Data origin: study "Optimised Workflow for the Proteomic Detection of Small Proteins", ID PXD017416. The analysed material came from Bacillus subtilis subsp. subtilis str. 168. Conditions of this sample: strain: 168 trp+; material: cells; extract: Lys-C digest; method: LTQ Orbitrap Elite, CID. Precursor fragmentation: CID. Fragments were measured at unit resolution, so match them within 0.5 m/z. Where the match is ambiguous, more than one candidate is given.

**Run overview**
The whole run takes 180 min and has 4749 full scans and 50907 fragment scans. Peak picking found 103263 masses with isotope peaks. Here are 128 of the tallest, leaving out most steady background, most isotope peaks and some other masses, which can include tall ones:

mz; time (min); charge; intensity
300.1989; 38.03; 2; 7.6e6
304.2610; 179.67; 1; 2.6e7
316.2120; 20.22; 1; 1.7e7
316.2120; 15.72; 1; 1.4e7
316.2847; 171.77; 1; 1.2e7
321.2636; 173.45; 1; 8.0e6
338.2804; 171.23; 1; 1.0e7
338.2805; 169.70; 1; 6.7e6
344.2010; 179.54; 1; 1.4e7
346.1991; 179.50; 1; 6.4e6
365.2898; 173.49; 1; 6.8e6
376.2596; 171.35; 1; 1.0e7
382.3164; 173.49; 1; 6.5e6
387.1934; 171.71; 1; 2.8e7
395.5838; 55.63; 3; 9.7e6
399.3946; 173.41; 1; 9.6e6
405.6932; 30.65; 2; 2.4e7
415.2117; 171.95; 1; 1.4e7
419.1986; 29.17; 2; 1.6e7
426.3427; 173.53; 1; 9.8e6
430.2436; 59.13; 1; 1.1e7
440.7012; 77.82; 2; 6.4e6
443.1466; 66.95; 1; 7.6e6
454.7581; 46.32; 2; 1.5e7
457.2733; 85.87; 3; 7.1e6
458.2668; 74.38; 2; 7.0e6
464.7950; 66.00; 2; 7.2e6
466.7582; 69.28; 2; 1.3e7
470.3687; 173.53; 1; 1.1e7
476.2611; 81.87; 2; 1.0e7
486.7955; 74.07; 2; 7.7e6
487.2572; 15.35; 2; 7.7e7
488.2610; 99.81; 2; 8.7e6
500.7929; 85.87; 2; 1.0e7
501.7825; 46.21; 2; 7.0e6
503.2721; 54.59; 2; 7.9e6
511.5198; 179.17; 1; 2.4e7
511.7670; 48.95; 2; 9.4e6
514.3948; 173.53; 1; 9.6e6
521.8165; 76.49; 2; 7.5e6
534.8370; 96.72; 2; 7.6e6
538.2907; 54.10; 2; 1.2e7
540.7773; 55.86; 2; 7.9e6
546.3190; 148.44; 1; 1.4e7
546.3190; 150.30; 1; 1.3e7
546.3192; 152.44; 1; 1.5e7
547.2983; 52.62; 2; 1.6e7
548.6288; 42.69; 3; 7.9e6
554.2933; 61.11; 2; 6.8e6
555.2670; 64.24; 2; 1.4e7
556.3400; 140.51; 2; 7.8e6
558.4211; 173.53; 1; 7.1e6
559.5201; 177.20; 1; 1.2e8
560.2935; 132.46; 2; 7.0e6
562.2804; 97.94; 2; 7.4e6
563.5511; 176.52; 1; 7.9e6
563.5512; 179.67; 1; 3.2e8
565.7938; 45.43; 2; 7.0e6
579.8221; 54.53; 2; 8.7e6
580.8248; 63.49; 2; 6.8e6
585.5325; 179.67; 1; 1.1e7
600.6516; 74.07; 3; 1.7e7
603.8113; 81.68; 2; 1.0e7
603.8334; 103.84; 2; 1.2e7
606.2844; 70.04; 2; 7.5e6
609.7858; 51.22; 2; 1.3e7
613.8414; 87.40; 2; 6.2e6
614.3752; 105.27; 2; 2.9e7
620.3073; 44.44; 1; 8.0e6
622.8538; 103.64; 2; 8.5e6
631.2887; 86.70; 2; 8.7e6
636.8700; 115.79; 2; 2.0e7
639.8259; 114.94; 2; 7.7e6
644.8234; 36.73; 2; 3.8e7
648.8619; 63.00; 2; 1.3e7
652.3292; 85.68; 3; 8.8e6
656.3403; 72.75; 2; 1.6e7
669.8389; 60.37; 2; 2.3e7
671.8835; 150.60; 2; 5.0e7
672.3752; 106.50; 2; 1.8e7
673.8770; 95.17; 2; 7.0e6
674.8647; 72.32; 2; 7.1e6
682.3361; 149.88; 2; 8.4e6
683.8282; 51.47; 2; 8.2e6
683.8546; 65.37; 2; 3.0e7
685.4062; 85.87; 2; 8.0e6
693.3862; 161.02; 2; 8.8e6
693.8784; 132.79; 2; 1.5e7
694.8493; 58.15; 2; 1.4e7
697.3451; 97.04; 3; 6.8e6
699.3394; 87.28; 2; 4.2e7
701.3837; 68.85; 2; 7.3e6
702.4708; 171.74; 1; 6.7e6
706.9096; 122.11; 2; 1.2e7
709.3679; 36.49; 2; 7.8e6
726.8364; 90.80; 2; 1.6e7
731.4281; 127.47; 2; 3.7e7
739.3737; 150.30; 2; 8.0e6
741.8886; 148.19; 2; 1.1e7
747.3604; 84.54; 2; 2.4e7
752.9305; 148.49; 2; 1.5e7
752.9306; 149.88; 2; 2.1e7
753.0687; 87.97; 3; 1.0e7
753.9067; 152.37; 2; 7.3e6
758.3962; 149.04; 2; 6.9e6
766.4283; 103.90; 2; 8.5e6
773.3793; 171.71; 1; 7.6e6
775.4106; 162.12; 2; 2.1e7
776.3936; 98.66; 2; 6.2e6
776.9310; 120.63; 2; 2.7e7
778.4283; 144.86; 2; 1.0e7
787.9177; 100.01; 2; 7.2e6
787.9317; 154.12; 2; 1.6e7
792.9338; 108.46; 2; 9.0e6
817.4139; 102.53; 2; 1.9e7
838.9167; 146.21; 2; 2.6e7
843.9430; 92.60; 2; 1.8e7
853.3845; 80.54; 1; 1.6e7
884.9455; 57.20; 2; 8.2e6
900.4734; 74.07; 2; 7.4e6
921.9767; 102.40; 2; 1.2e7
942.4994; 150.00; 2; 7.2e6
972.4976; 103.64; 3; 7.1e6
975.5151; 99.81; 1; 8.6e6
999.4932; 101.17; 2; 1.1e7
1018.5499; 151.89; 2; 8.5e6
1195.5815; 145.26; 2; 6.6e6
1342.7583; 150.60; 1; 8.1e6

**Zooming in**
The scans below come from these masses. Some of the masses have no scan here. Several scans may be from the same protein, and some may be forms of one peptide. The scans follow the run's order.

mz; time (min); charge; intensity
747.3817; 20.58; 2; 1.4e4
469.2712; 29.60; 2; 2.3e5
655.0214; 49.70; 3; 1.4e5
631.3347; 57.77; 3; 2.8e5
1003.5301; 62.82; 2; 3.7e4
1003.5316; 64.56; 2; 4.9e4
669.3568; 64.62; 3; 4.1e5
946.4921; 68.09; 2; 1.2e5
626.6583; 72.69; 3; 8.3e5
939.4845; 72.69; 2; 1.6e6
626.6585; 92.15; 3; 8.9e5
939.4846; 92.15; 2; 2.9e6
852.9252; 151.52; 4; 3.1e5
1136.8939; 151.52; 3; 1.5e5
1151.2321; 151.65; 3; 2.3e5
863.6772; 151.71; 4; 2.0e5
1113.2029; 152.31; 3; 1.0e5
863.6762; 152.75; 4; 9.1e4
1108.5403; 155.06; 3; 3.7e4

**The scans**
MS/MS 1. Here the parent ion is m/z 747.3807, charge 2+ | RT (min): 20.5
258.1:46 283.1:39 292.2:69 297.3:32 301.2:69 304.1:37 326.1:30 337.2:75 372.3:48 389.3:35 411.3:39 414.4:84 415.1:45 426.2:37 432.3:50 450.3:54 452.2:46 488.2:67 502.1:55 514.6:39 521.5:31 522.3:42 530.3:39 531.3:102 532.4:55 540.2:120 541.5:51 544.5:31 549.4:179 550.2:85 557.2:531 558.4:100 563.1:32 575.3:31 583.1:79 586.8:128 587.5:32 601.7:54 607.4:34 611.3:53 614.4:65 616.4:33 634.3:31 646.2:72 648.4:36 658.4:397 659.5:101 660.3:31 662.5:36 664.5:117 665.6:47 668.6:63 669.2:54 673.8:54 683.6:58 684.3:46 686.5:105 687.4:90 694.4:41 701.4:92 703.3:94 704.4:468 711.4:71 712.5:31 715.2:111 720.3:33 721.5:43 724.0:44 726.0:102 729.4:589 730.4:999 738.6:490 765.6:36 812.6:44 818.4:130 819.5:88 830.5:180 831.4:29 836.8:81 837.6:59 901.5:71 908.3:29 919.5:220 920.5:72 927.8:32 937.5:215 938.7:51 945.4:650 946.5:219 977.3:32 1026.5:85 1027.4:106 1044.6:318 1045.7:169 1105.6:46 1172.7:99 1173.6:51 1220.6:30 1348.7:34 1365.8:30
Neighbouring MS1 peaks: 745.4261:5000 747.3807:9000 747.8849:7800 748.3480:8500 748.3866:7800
What it could be:
1. GTYKVDTATPANQK, probability 99%
From: Flagellin (hag, P02968)
Identified fragments: 304.1 b3-H2O+, 372.3 y3-NH3+, 389.3 y3+, 432.3 b4-H2O+, 450.3 b4+, 531.3 b5-H2O+, 549.4 b5+, 557.2 y5+, 586.8 y11++, 658.4 y6+, 659.5 y6+ iso1, 664.5 b6+, 665.6 b6+ iso1, 711.4 y7-H2O+, 712.5 y7-H2O+ iso1, 729.4 y7+, 738.6 prec-H2O++, 765.6 b7+, 812.6 y8-H2O+, 818.4 b8-H2O+, 819.5 b8-H2O+ iso1, 830.5 y8+, 831.4 y8+ iso1, 919.5 b9-H2O+, 937.5 b9+, 938.7 b9+ iso1, 945.4 y9+, 946.5 y9+ iso1, 1044.6 y10+, 1045.7 y10+ iso1, 1105.6 b11+, 1172.7 y11+, 1173.6 y11+ iso1

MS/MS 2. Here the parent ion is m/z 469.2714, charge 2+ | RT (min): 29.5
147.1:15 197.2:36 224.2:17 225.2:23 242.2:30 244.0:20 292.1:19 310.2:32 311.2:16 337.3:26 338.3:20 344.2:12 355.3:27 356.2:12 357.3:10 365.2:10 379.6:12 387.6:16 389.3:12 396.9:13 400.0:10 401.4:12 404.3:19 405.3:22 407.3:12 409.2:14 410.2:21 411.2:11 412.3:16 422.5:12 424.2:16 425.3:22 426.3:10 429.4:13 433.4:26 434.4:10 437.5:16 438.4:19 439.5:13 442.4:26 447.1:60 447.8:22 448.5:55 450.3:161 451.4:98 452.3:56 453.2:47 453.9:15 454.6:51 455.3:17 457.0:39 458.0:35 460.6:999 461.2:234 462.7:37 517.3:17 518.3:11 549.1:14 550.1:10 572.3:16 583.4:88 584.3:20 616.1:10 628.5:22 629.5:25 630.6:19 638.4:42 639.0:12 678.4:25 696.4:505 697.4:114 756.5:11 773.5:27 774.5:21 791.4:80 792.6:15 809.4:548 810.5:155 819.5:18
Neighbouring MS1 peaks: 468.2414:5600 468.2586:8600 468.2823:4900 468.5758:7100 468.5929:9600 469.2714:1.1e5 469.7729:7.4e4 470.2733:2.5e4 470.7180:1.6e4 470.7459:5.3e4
What it could be:
1. KLLDGTYK, probability 98%
From: Flagellin (hag, P02968)
Identified fragments: 225.2 b2-NH3+, 242.2 b2+, 310.2 y2+, 337.3 b3-H2O+, 355.3 b3+, 405.3 y7++, 442.4 a4+, 450.3 y4-H2O+, 460.6 prec-H2O++, 461.2 prec-NH3++, 583.4 y5+, 584.3 y5+ iso1, 628.5 b6+, 678.4 y6-H2O+, 696.4 y6+, 697.4 y6+ iso1, 773.5 b7-H2O+, 791.4 b7+, 792.6 b7+ iso1, 809.4 y7+, 810.5 y7+ iso1

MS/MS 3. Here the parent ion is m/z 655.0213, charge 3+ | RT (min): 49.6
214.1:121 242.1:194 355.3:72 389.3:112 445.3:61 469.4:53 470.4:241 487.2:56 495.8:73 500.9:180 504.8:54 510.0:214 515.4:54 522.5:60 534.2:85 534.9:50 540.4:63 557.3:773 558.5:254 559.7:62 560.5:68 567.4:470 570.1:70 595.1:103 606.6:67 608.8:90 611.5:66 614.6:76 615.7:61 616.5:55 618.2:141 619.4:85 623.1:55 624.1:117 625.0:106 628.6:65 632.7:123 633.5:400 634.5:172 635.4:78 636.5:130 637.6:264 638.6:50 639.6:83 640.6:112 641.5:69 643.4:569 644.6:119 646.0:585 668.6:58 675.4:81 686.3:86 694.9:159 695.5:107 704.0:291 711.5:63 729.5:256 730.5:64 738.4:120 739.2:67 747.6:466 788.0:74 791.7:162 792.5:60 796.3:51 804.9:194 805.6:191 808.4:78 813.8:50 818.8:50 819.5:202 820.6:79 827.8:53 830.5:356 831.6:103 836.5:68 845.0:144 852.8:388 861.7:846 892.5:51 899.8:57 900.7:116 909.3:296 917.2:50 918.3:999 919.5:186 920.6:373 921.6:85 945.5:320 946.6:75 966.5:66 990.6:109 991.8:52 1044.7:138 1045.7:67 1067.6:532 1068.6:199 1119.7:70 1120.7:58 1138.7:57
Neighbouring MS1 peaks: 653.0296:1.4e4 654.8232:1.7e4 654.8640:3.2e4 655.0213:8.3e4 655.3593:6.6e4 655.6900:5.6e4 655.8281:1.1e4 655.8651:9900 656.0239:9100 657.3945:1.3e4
Compared with scan 1, this peptide measures about 469.30 Da heavier. The peaks in common include scan 1's y3+, y5+, y7+, y8+, y9+ and y10+.
What it could be:
1. KLLDGTYKVDTATPANQK, probability 99%
From: Flagellin (hag, P02968)
Identified fragments: 242.1 b2+, 355.3 b3+, 389.3 y3+, 470.4 b4+, 500.9 b9-H2O++, 510.0 b9++, 557.3 y5+, 558.5 y5+ iso1, 567.4 b10++, 611.5 b6-NH3+, 618.2 b11++, 668.6 y12++, 694.9 b13-H2O++, 704.0 b13++, 711.5 y7-H2O+, 729.5 y7+, 730.5 y7+ iso1, 738.4 y14-H2O++, 747.6 y14++, 788.0 b15++, 804.9 y15++, 830.5 y8+, 831.6 y8+ iso1, 845.0 b16++, 861.7 y16++, 909.3 b17++ or y17-H2O++, 918.3 y17++, 945.5 y9+, 946.6 y9+ iso1, 1044.7 y10+, 1045.7 y10+ iso1

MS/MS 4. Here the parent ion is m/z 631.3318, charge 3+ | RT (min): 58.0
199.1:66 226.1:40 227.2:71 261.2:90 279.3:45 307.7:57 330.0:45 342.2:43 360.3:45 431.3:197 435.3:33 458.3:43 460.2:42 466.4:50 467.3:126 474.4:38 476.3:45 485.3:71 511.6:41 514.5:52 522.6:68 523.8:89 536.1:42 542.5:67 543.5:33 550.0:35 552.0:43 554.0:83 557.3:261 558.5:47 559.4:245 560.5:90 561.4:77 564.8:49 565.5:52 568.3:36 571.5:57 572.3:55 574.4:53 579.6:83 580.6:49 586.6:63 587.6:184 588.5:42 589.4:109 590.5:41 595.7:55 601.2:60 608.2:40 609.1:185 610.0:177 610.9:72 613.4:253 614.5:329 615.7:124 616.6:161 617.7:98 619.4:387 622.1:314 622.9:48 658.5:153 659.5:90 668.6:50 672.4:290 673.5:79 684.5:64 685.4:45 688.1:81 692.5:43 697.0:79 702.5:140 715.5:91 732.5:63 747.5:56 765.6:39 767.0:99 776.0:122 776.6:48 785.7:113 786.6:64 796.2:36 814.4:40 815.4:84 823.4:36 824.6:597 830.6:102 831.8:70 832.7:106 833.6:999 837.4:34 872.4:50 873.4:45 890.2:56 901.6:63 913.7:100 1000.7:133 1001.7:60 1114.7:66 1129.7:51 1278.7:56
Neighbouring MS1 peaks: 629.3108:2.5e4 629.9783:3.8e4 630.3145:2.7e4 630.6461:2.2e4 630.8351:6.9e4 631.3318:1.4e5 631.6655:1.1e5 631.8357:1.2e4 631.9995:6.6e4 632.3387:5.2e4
What it could be: unidentified

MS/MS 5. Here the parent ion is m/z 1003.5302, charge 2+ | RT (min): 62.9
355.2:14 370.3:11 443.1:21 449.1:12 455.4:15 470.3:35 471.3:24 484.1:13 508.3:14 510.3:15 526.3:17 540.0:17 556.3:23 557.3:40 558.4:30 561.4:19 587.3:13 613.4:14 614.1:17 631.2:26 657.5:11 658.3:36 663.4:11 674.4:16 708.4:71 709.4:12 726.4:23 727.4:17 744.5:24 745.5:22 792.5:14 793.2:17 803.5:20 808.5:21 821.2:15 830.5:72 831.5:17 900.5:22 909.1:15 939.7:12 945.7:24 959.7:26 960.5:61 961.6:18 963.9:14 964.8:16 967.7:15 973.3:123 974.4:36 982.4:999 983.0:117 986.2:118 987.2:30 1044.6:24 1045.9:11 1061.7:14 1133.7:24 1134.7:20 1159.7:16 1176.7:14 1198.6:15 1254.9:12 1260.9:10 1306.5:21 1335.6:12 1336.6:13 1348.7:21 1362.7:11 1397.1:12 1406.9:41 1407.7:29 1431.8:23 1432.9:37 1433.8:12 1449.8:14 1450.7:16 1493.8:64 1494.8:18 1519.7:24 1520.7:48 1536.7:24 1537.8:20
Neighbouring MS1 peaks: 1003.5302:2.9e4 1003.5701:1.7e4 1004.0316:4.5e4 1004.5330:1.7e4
What it could be: unassigned

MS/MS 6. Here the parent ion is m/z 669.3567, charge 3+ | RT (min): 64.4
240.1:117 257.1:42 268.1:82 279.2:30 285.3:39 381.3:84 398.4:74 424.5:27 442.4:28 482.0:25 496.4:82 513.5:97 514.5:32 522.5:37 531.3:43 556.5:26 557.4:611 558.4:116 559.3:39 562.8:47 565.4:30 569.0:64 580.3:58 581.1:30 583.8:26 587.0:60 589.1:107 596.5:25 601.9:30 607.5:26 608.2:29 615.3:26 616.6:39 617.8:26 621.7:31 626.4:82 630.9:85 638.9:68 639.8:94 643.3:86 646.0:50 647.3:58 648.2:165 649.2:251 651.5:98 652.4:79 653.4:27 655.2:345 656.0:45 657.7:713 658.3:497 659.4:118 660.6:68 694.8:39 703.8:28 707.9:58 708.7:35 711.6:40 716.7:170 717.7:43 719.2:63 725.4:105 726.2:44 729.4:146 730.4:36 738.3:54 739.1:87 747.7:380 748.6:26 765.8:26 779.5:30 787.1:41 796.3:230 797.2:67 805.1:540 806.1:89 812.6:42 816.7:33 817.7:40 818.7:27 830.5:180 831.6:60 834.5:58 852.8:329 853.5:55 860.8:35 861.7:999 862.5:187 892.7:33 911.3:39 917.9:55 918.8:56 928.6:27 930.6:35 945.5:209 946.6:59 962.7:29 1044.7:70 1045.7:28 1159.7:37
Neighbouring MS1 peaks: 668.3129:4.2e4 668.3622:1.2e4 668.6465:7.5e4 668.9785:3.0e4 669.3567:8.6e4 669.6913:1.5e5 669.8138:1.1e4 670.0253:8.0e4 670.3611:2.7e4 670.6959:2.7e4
Relative to scan 3, this peptide measures about 43.01 Da heavier. Shared peaks include scan 3's y5+, y7+, y8+, y9+, y14++, y15++ and y16++. Shifted by that mass, divided by the ion's charge: that scan's b2+ to 285.3, b3+ to 398.4, b10++ to 589.1, b11++ to 639.8, b13++ to 725.4.
What it could be:
1. (+43.01)-KLLDGTYKVDTATPANQK, probability 60%
2. K(+43.01)LLDGTYKVDTATPANQK, probability 30%
Localization is not certain.
From: Flagellin (hag, P02968)
Identified fragments, assuming the first: 285.3 b2+, 381.3 b3-NH3+, 398.4 b3+, 496.4 b4-NH3+, 557.4 y5+, 558.4 y5+ iso1, 587.0 y11++, 589.1 b10++, 639.8 b11++, 658.3 y6+, 659.4 y6+ iso1, 725.4 b13++, 729.4 y7+, 730.4 y7+ iso1, 747.7 y14++, 805.1 y15++, 830.5 y8+, 831.6 y8+ iso1, 834.5 b7+, 861.7 y16++, 945.5 y9+, 946.6 y9+ iso1, 962.7 b8+

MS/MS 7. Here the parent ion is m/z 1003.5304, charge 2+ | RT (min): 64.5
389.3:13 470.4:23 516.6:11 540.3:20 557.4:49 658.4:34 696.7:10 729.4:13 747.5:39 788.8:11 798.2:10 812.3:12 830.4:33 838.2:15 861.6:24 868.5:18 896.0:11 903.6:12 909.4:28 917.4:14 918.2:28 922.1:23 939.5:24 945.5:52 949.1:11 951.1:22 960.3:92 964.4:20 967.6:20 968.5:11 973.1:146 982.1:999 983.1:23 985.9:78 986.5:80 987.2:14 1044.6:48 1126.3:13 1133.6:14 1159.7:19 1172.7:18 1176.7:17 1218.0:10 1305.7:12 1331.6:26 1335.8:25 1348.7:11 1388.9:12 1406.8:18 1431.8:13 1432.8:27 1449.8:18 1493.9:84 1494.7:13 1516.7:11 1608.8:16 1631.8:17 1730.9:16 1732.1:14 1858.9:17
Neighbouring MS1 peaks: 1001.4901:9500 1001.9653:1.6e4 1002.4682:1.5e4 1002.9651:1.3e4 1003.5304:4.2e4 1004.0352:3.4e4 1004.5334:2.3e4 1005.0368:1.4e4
Compared with scan 3, this peptide measures about 43.00 Da heavier. Shared peaks include scan 3's y3+, y5+, y7+, y8+, y14++, y16++ and y17++.
What it could be:
1. (+43.01)-KLLDGTYKVDTATPANQK, probability 80%
From: Flagellin (hag, P02968), if the peptide is right
Identified fragments: 389.3 y3+, 557.4 y5+, 658.4 y6+, 729.4 y7+, 747.5 y14++, 830.4 y8+, 861.6 y16++, 918.2 y17++, 1176.7 b10+, 1335.8 y12+, 1432.8 b13-NH3+, 1493.9 y14+

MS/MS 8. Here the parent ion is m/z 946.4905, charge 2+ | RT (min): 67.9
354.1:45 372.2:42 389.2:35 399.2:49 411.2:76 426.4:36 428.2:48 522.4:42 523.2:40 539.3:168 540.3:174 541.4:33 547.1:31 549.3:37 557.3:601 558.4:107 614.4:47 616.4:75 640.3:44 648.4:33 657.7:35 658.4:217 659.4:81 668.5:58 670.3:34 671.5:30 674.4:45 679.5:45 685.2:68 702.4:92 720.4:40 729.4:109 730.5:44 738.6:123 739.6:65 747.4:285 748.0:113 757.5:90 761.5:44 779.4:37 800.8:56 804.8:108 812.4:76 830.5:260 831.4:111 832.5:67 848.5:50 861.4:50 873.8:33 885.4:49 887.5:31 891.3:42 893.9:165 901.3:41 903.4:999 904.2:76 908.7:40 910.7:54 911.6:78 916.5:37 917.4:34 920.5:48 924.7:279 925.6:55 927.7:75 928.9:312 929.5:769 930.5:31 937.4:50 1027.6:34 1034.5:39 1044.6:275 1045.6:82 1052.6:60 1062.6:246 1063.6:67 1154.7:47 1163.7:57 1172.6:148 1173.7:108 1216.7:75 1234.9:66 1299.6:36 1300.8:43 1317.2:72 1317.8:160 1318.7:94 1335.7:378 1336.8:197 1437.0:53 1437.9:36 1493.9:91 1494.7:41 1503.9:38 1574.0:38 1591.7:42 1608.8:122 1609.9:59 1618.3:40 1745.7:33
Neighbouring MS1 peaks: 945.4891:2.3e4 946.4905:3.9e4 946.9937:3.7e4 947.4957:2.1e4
Compared with scan 3, this peptide measures about 71.08 Da lighter. The peaks in common include scan 3's y3+, y7+, y10+, y14++, y15++ and y16++. Moved by the same mass: scan 3's b4+ to 399.2 (b3+ here).
What it could be:
1. (+57.02)-LLDGTYKVDTATPANQK, probability 85%
From: Flagellin (hag, P02968)
Identified fragments: 372.2 y3-NH3+, 389.2 y3+, 399.2 b3+, 428.2 a4+, 539.3 b5-H2O+ or y5-H2O+, 540.3 y5-NH3+ or b5-NH3+, 557.3 y5+ or b5+, 640.3 y6-H2O+, 658.4 y6+, 659.4 y6+ iso1, 702.4 b6-H2O+, 720.4 b6+, 729.4 y7+, 730.5 y7+ iso1, 738.6 y14-H2O++, 747.4 y14++, 804.8 y15++, 812.4 y8-H2O+, 830.5 y8+ or b7-H2O+, 848.5 b7+, 861.4 y16++, 929.5 b8-H2O+, 1027.6 y10-NH3+, 1044.6 y10+, 1045.6 y10+ iso1, 1062.6 b9+, 1063.6 b9+ iso1, 1154.7 y11-H2O+, 1163.7 b10+, 1172.6 y11+, 1173.7 y11+ iso1, 1216.7 b11-H2O+, 1335.7 y12+, 1336.8 y12+ iso1, 1493.9 y14+, 1494.7 y14+ iso1, 1503.9 b14+, 1591.7 y15-NH3+, 1608.8 y15+, 1609.9 y15+ iso1

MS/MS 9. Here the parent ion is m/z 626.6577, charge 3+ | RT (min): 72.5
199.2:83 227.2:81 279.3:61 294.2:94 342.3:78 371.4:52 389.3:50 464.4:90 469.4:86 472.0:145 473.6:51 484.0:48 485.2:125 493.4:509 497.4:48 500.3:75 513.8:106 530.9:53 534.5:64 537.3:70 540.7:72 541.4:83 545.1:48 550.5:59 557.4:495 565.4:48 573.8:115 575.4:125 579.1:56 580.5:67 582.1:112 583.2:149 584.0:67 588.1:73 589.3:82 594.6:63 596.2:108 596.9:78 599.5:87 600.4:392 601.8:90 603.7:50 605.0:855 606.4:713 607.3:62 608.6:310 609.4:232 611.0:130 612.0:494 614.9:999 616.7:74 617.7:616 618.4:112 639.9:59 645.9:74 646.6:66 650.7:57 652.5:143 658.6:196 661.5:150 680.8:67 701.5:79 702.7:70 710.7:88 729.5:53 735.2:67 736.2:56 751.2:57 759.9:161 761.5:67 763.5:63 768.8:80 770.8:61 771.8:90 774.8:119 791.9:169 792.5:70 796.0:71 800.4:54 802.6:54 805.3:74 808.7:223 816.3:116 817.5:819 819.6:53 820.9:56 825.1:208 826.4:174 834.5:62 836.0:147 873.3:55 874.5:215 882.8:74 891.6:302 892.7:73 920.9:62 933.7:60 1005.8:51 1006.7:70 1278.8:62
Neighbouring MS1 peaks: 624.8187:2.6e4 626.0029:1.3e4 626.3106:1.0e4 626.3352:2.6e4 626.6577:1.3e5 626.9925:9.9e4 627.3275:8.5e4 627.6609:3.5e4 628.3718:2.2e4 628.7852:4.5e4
Relative to scan 8, this peptide measures about 14.02 Da lighter. Recurring here: scan 8's y3+, y6+ and y7+. Moved by the same mass: that scan's b7+ to 834.5.
What it could be:
1. LLDGTYK(+43.01)VDTATPANQK, probability 85%
From: Flagellin (hag, P02968)
Identified fragments: 199.2 a2+, 227.2 b2+, 342.3 b3+, 389.3 y3+, 464.4 y9-H2O++, 500.3 b5+, 513.8 y10-H2O++, 557.4 y5+, 575.4 b10++, 589.3 y16+++, 599.5 y11-H2O++, 601.8 b11-H2O++, 608.6 y11++, 611.0 b11++, 652.5 b12-H2O++, 658.6 y6+, 661.5 b12++, 729.5 y7+, 759.9 y14-H2O++, 768.8 y14++, 802.6 b15++, 817.5 y15-H2O++ or b7-NH3+, 826.4 y15++, 834.5 b7+, 933.7 b8+

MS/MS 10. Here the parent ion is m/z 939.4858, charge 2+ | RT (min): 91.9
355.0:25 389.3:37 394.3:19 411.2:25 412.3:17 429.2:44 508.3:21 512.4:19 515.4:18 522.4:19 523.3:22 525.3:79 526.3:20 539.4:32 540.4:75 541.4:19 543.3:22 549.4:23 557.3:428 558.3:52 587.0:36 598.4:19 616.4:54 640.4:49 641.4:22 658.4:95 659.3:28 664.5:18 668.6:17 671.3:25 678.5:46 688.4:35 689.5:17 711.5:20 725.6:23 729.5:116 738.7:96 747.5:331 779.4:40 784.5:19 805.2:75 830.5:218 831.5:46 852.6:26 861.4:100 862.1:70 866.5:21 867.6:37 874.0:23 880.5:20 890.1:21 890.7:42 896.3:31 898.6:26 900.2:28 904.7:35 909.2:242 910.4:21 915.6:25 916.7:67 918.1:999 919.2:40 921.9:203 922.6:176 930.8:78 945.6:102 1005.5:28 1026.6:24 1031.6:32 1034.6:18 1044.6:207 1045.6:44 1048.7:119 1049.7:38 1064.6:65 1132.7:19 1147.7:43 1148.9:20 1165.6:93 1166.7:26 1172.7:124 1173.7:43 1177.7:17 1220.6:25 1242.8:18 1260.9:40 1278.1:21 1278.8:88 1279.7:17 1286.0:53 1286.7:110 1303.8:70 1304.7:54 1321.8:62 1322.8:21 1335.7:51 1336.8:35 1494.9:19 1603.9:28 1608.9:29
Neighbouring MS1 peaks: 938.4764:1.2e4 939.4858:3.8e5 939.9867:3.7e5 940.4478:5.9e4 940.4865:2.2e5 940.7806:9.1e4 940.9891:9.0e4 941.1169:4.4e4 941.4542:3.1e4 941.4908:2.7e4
The same neutral mass as scan 9, in a different charge state, but 19 min later. A modification may sit on another residue here, which would move the fragments between the two sites. Shared peaks include that scan's y3+, y5+, y6+ and y7+.
What it could be:
1. (+43.01)-LLDGTYKVDTATPANQK, probability 85%
From: Flagellin (hag, P02968)
Identified fragments: 389.3 y3+, 525.3 b5-H2O+, 539.4 y5-H2O+, 540.4 y5-NH3+, 541.4 y5-NH3+ iso1, 543.3 b5+, 557.3 y5+, 558.3 y5+ iso1, 587.0 y11++, 640.4 y6-H2O+, 658.4 y6+, 659.3 y6+ iso1, 688.4 b6-H2O+, 689.5 b6-H2O+ iso1, 729.5 y7+, 747.5 y14++, 830.5 y8+, 831.5 y8+ iso1, 861.4 y16++, 915.6 b8-H2O+, 945.6 y9+, 1026.6 y10-H2O+, 1031.6 b9-NH3+, 1044.6 y10+, 1045.6 y10+ iso1, 1048.7 b9+, 1049.7 b9+ iso1, 1172.7 y11+, 1173.7 y11+ iso1, 1220.6 b11+, 1303.8 b12-H2O+, 1321.8 b12+, 1322.8 b12+ iso1, 1335.7 y12+, 1336.8 y12+ iso1, 1603.9 b15+, 1608.9 y15+

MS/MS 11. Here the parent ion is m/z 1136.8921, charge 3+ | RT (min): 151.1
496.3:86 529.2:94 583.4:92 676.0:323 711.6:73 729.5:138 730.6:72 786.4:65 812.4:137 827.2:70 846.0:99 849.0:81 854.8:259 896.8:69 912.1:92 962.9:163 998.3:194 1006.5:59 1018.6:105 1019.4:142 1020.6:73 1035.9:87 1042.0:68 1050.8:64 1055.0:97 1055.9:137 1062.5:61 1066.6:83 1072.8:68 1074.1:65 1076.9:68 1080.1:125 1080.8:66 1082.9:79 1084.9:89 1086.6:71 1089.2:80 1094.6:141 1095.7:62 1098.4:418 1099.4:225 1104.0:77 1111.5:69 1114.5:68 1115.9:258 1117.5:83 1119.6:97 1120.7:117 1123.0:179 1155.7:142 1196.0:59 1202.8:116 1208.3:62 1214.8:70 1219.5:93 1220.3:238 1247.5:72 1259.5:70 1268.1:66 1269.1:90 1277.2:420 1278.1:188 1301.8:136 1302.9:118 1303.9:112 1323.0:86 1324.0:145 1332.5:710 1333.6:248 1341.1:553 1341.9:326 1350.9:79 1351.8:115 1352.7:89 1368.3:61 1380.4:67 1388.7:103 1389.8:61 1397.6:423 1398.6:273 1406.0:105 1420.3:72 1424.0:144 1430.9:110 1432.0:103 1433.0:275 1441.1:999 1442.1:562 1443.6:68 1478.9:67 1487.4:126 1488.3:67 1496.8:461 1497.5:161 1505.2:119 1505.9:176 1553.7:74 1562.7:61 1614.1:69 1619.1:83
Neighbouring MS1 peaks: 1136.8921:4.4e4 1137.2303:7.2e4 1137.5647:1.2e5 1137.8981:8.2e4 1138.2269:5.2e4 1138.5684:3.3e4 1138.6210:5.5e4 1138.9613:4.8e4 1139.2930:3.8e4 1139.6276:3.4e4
What it could be:
1. ATDLQSIQDEISALTDEIDGISNRTEFNGKK, probability 90%
From: Flagellin (hag, P02968)
Identified fragments: 529.2 b5+, 676.0 y12++, 729.5 b7+, 730.6 b7+ iso1, 854.8 y15++, 912.1 y16++, 962.9 y17++, 1019.4 y18++, 1055.0 y19++, 1098.4 y20++, 1219.5 y22++, 1301.8 b12+, 1302.9 b12+ iso1, 1341.1 y24++, 1350.9 y12+, 1397.6 y25++, 1441.1 y26++, 1505.2 y27++, 1619.1 y29++

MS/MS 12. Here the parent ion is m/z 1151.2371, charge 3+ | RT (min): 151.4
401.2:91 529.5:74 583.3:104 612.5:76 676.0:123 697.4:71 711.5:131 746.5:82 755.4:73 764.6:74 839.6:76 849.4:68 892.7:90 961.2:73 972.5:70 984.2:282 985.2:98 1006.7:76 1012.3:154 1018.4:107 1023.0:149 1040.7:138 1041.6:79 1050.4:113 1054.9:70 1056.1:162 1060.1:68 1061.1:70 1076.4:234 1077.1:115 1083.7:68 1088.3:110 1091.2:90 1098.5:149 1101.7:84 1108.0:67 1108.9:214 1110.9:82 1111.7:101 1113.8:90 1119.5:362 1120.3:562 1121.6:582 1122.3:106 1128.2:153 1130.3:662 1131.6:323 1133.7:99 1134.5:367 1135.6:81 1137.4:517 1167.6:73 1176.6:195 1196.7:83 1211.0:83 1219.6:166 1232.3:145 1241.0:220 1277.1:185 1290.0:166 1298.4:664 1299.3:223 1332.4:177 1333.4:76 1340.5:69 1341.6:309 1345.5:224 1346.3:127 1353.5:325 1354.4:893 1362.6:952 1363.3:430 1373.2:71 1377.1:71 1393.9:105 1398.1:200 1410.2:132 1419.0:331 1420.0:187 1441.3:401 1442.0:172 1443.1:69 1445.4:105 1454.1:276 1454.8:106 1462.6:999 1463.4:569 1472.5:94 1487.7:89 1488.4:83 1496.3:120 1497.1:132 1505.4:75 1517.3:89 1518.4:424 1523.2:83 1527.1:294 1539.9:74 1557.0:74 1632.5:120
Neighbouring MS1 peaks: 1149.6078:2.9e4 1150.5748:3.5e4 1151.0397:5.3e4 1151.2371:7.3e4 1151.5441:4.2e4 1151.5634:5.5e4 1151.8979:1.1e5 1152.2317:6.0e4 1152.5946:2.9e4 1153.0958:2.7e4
What it could be:
1. ATDLQSIQDEISALTDEIDGISNRTEFNGK(+43.01)K, probability 25%
From: Flagellin (hag, P02968), if the peptide is right
Identified fragments: 401.2 b4+, 529.5 b5+, 612.5 y10++, 697.4 y12++, 711.5 b7-H2O+, 849.4 y7-NH3+, 984.2 y17++, 1040.7 y18++, 1076.4 y19++, 1101.7 b10+, 1119.5 y20++, 1241.0 y22++, 1298.4 y23++, 1362.6 y24++, 1393.9 y12+, 1419.0 y25++, 1462.6 y26++

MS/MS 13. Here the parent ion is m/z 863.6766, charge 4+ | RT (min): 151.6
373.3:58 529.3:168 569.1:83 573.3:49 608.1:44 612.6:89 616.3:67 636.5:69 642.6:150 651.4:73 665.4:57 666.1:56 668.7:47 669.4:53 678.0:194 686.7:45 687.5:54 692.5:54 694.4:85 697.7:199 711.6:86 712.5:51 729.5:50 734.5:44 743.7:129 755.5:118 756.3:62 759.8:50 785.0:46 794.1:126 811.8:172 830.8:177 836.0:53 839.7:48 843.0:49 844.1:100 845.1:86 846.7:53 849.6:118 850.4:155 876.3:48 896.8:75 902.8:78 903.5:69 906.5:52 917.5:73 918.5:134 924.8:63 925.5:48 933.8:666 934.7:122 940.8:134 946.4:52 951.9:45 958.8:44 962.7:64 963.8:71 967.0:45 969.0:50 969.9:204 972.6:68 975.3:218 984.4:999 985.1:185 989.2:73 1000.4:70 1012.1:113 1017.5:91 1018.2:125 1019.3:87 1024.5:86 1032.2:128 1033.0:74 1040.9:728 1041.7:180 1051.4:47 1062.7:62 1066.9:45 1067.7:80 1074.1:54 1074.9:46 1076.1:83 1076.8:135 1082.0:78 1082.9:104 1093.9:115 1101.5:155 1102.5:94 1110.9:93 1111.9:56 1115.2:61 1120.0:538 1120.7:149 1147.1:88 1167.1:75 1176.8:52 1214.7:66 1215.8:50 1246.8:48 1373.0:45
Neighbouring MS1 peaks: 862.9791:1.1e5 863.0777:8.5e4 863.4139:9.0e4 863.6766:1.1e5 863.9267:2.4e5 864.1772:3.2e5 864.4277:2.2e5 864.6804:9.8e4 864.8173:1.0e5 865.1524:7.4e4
Compared with scan 11, this peptide measures about 43.02 Da heavier. The peaks in common include scan 11's b5+ and b7+. Shifted by that mass, divided by the ion's charge: scan 11's y16++ to 933.8, y17++ to 984.4, y18++ to 1040.9, y19++ to 1076.1, y20++ to 1120.0.
What it could be:
1. ATDLQSIQDEISALTDEIDGISNRTEFNGK(+43.01)K, probability 75%
From: Flagellin (hag, P02968), if the peptide is right
Identified fragments: 529.3 b5+, 616.3 b6+, 729.5 b7+, 794.1 b15++, 933.8 y16++, 984.4 y17++, 1040.9 y18++, 1076.1 y19++, 1101.5 b10+, 1102.5 b10+ iso1, 1120.0 y20++, 1214.7 b11+

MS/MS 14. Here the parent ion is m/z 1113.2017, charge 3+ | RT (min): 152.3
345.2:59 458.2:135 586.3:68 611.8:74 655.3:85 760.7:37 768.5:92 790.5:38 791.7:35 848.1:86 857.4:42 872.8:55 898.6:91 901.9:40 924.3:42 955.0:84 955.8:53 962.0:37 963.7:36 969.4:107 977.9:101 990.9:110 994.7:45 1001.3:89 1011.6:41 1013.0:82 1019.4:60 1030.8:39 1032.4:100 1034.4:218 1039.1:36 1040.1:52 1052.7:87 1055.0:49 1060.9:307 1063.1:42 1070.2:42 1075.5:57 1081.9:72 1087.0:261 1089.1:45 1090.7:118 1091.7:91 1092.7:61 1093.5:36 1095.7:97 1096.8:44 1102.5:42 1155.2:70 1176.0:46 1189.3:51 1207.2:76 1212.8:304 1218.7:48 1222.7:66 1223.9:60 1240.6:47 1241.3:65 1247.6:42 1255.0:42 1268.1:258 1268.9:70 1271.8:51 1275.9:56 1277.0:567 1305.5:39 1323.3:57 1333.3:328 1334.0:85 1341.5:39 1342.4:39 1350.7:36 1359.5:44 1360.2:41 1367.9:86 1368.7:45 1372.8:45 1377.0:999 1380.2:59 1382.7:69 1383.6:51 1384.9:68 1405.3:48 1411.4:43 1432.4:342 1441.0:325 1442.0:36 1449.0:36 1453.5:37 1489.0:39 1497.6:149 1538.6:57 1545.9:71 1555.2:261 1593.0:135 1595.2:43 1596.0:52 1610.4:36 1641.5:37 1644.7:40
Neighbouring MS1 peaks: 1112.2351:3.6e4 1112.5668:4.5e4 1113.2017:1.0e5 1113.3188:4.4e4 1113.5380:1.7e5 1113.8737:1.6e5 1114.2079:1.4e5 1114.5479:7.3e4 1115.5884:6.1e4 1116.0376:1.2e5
What it could be:
1. (+57.02)-ATDLQSIQDEISALTDEIDGISNRTEFNGK, probability 70%
From: Flagellin (hag, P02968), if the peptide is right
Identified fragments: 345.2 b3+, 458.2 b4+, 586.3 b5+, 655.3 b6-H2O+, 768.5 b7-H2O+, 848.1 y15++, 898.6 y16++, 955.0 y17++, 990.9 y18++, 1001.3 b18++, 1034.4 y9-H2O+ or y19++, 1052.7 y9+, 1087.0 b20++, 1090.7 y20++, 1155.2 y21++, 1212.8 y22++, 1222.7 y11+, 1223.9 y11+ iso1, 1271.8 b11+, 1277.0 y23++, 1333.3 y24++, 1367.9 y25-H2O++, 1372.8 b25++, 1377.0 y25++, 1441.0 y26++, 1497.6 y27++, 1555.2 y28++

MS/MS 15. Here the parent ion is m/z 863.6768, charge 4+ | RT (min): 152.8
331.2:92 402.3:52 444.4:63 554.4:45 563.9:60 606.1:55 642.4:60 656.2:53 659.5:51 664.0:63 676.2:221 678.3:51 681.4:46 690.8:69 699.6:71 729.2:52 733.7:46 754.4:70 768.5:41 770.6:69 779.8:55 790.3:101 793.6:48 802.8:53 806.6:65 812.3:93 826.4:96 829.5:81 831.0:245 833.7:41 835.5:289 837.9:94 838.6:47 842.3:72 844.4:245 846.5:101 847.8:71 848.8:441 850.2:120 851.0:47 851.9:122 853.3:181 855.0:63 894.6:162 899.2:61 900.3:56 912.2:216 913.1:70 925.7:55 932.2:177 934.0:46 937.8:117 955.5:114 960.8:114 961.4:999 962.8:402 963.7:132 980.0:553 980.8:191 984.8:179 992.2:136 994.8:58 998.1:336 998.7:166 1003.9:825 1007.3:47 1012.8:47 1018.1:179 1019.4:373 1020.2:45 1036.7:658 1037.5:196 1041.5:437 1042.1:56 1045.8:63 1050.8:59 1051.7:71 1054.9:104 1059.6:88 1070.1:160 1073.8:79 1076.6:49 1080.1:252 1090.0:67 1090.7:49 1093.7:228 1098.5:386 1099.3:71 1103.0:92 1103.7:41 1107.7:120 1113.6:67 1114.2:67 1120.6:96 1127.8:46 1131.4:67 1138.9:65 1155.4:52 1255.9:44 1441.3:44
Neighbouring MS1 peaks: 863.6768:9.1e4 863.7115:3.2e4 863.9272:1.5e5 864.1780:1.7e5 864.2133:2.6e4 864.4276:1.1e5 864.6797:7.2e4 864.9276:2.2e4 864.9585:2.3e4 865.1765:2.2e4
Against scan 11, this peptide measures about 43.02 Da heavier. Shared peaks include scan 11's y12++, y16++, y17++, y18++, y19++ and y20++.
What it could be:
1. (+43.01)-ATDLQSIQDEISALTDEIDGISNRTEFNGKK, probability 55%
From: Flagellin (hag, P02968), if the peptide is right
Identified fragments: 331.2 b3+, 444.4 b4+, 659.5 b6+, 676.2 y12++, 754.4 b7-H2O+, 912.2 y16++, 937.8 b17++, 962.8 y17++, 1003.9 y27+++, 1019.4 y18++, 1041.5 y28+++, 1054.9 y19++, 1080.1 b20++, 1093.7 y9+, 1098.5 y20++

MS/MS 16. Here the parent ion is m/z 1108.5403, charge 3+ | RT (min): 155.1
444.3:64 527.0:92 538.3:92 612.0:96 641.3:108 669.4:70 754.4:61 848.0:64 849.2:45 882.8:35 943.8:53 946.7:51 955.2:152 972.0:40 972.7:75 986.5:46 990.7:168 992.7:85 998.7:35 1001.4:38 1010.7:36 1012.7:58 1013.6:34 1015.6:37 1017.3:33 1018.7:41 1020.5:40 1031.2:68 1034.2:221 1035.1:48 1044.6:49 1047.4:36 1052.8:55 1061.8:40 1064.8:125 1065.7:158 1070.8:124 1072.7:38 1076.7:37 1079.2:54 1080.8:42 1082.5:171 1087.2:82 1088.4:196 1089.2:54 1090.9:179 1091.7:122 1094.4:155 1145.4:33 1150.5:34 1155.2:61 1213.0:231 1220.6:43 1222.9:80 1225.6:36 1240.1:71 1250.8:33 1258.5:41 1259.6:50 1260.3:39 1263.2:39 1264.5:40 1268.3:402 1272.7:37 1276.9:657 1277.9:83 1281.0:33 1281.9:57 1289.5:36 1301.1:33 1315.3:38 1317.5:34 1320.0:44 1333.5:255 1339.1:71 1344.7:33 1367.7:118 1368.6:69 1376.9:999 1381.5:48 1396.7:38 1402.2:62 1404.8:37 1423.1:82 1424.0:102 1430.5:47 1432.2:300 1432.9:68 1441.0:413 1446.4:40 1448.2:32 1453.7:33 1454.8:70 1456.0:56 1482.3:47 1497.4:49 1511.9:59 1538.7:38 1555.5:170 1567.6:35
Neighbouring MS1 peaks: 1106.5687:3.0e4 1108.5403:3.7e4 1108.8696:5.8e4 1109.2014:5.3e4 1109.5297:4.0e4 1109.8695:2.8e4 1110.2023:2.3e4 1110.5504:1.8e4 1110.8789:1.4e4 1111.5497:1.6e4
What it could be:
1. (+43.01)-ATDLQSIQDEISALTDEIDGISNRTEFNGK, probability 75%
From: Flagellin (hag, P02968), if the peptide is right
Identified fragments: 444.3 b4+, 527.0 y9++, 612.0 y11++, 641.3 b6-H2O+, 848.0 y15++, 955.2 y17++, 990.7 y18++, 1034.2 y19++, 1070.8 y29+++, 1090.9 y20++, 1155.2 y21++, 1213.0 y22++, 1276.9 y23++, 1315.3 b24++, 1333.5 y24++, 1344.7 b12+, 1367.7 y25-H2O++, 1376.9 y25++, 1432.2 y26-H2O++ or y26-NH3++, 1441.0 y26++, 1497.4 y27++

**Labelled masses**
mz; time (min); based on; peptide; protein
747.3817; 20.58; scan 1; GTYKVDTATPANQK; hag
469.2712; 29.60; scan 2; KLLDGTYK; hag
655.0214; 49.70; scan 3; KLLDGTYKVDTATPANQK; hag
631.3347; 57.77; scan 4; unlabelled; -
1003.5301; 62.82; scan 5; unlabelled; -
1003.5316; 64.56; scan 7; (+43.01)-KLLDGTYKVDTATPANQK (uncertain); hag, if the peptide is right
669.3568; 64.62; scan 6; (+43.01)-KLLDGTYKVDTATPANQK (site uncertain); hag
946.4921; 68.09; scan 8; (+57.02)-LLDGTYKVDTATPANQK; hag
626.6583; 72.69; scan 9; LLDGTYK(+43.01)VDTATPANQK; hag
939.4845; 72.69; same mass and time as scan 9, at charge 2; LLDGTYK(+43.01)VDTATPANQK; hag
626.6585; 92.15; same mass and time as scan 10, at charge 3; (+43.01)-LLDGTYKVDTATPANQK; hag
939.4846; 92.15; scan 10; (+43.01)-LLDGTYKVDTATPANQK; hag
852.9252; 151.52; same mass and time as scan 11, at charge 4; ATDLQSIQDEISALTDEIDGISNRTEFNGKK; hag
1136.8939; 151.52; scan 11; ATDLQSIQDEISALTDEIDGISNRTEFNGKK; hag
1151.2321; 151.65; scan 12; ATDLQSIQDEISALTDEIDGISNRTEFNGK(+43.01)K (only a guess); hag, if the peptide is right
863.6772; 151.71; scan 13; ATDLQSIQDEISALTDEIDGISNRTEFNGK(+43.01)K (uncertain); hag, if the peptide is right
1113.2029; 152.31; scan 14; (+57.02)-ATDLQSIQDEISALTDEIDGISNRTEFNGK (uncertain); hag, if the peptide is right
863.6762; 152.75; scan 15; (+43.01)-ATDLQSIQDEISALTDEIDGISNRTEFNGKK (uncertain); hag, if the peptide is right
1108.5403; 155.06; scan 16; (+43.01)-ATDLQSIQDEISALTDEIDGISNRTEFNGK (uncertain); hag, if the peptide is right

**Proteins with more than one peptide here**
- Scans 1, 2, 3, 6, 8, 9, 10 and 11: 5 peptides of Flagellin (hag, P02968). These scans cover residues 106-153 of its 304 residues. Scans 7, 12, 13, 14, 15 and 16 may belong here too.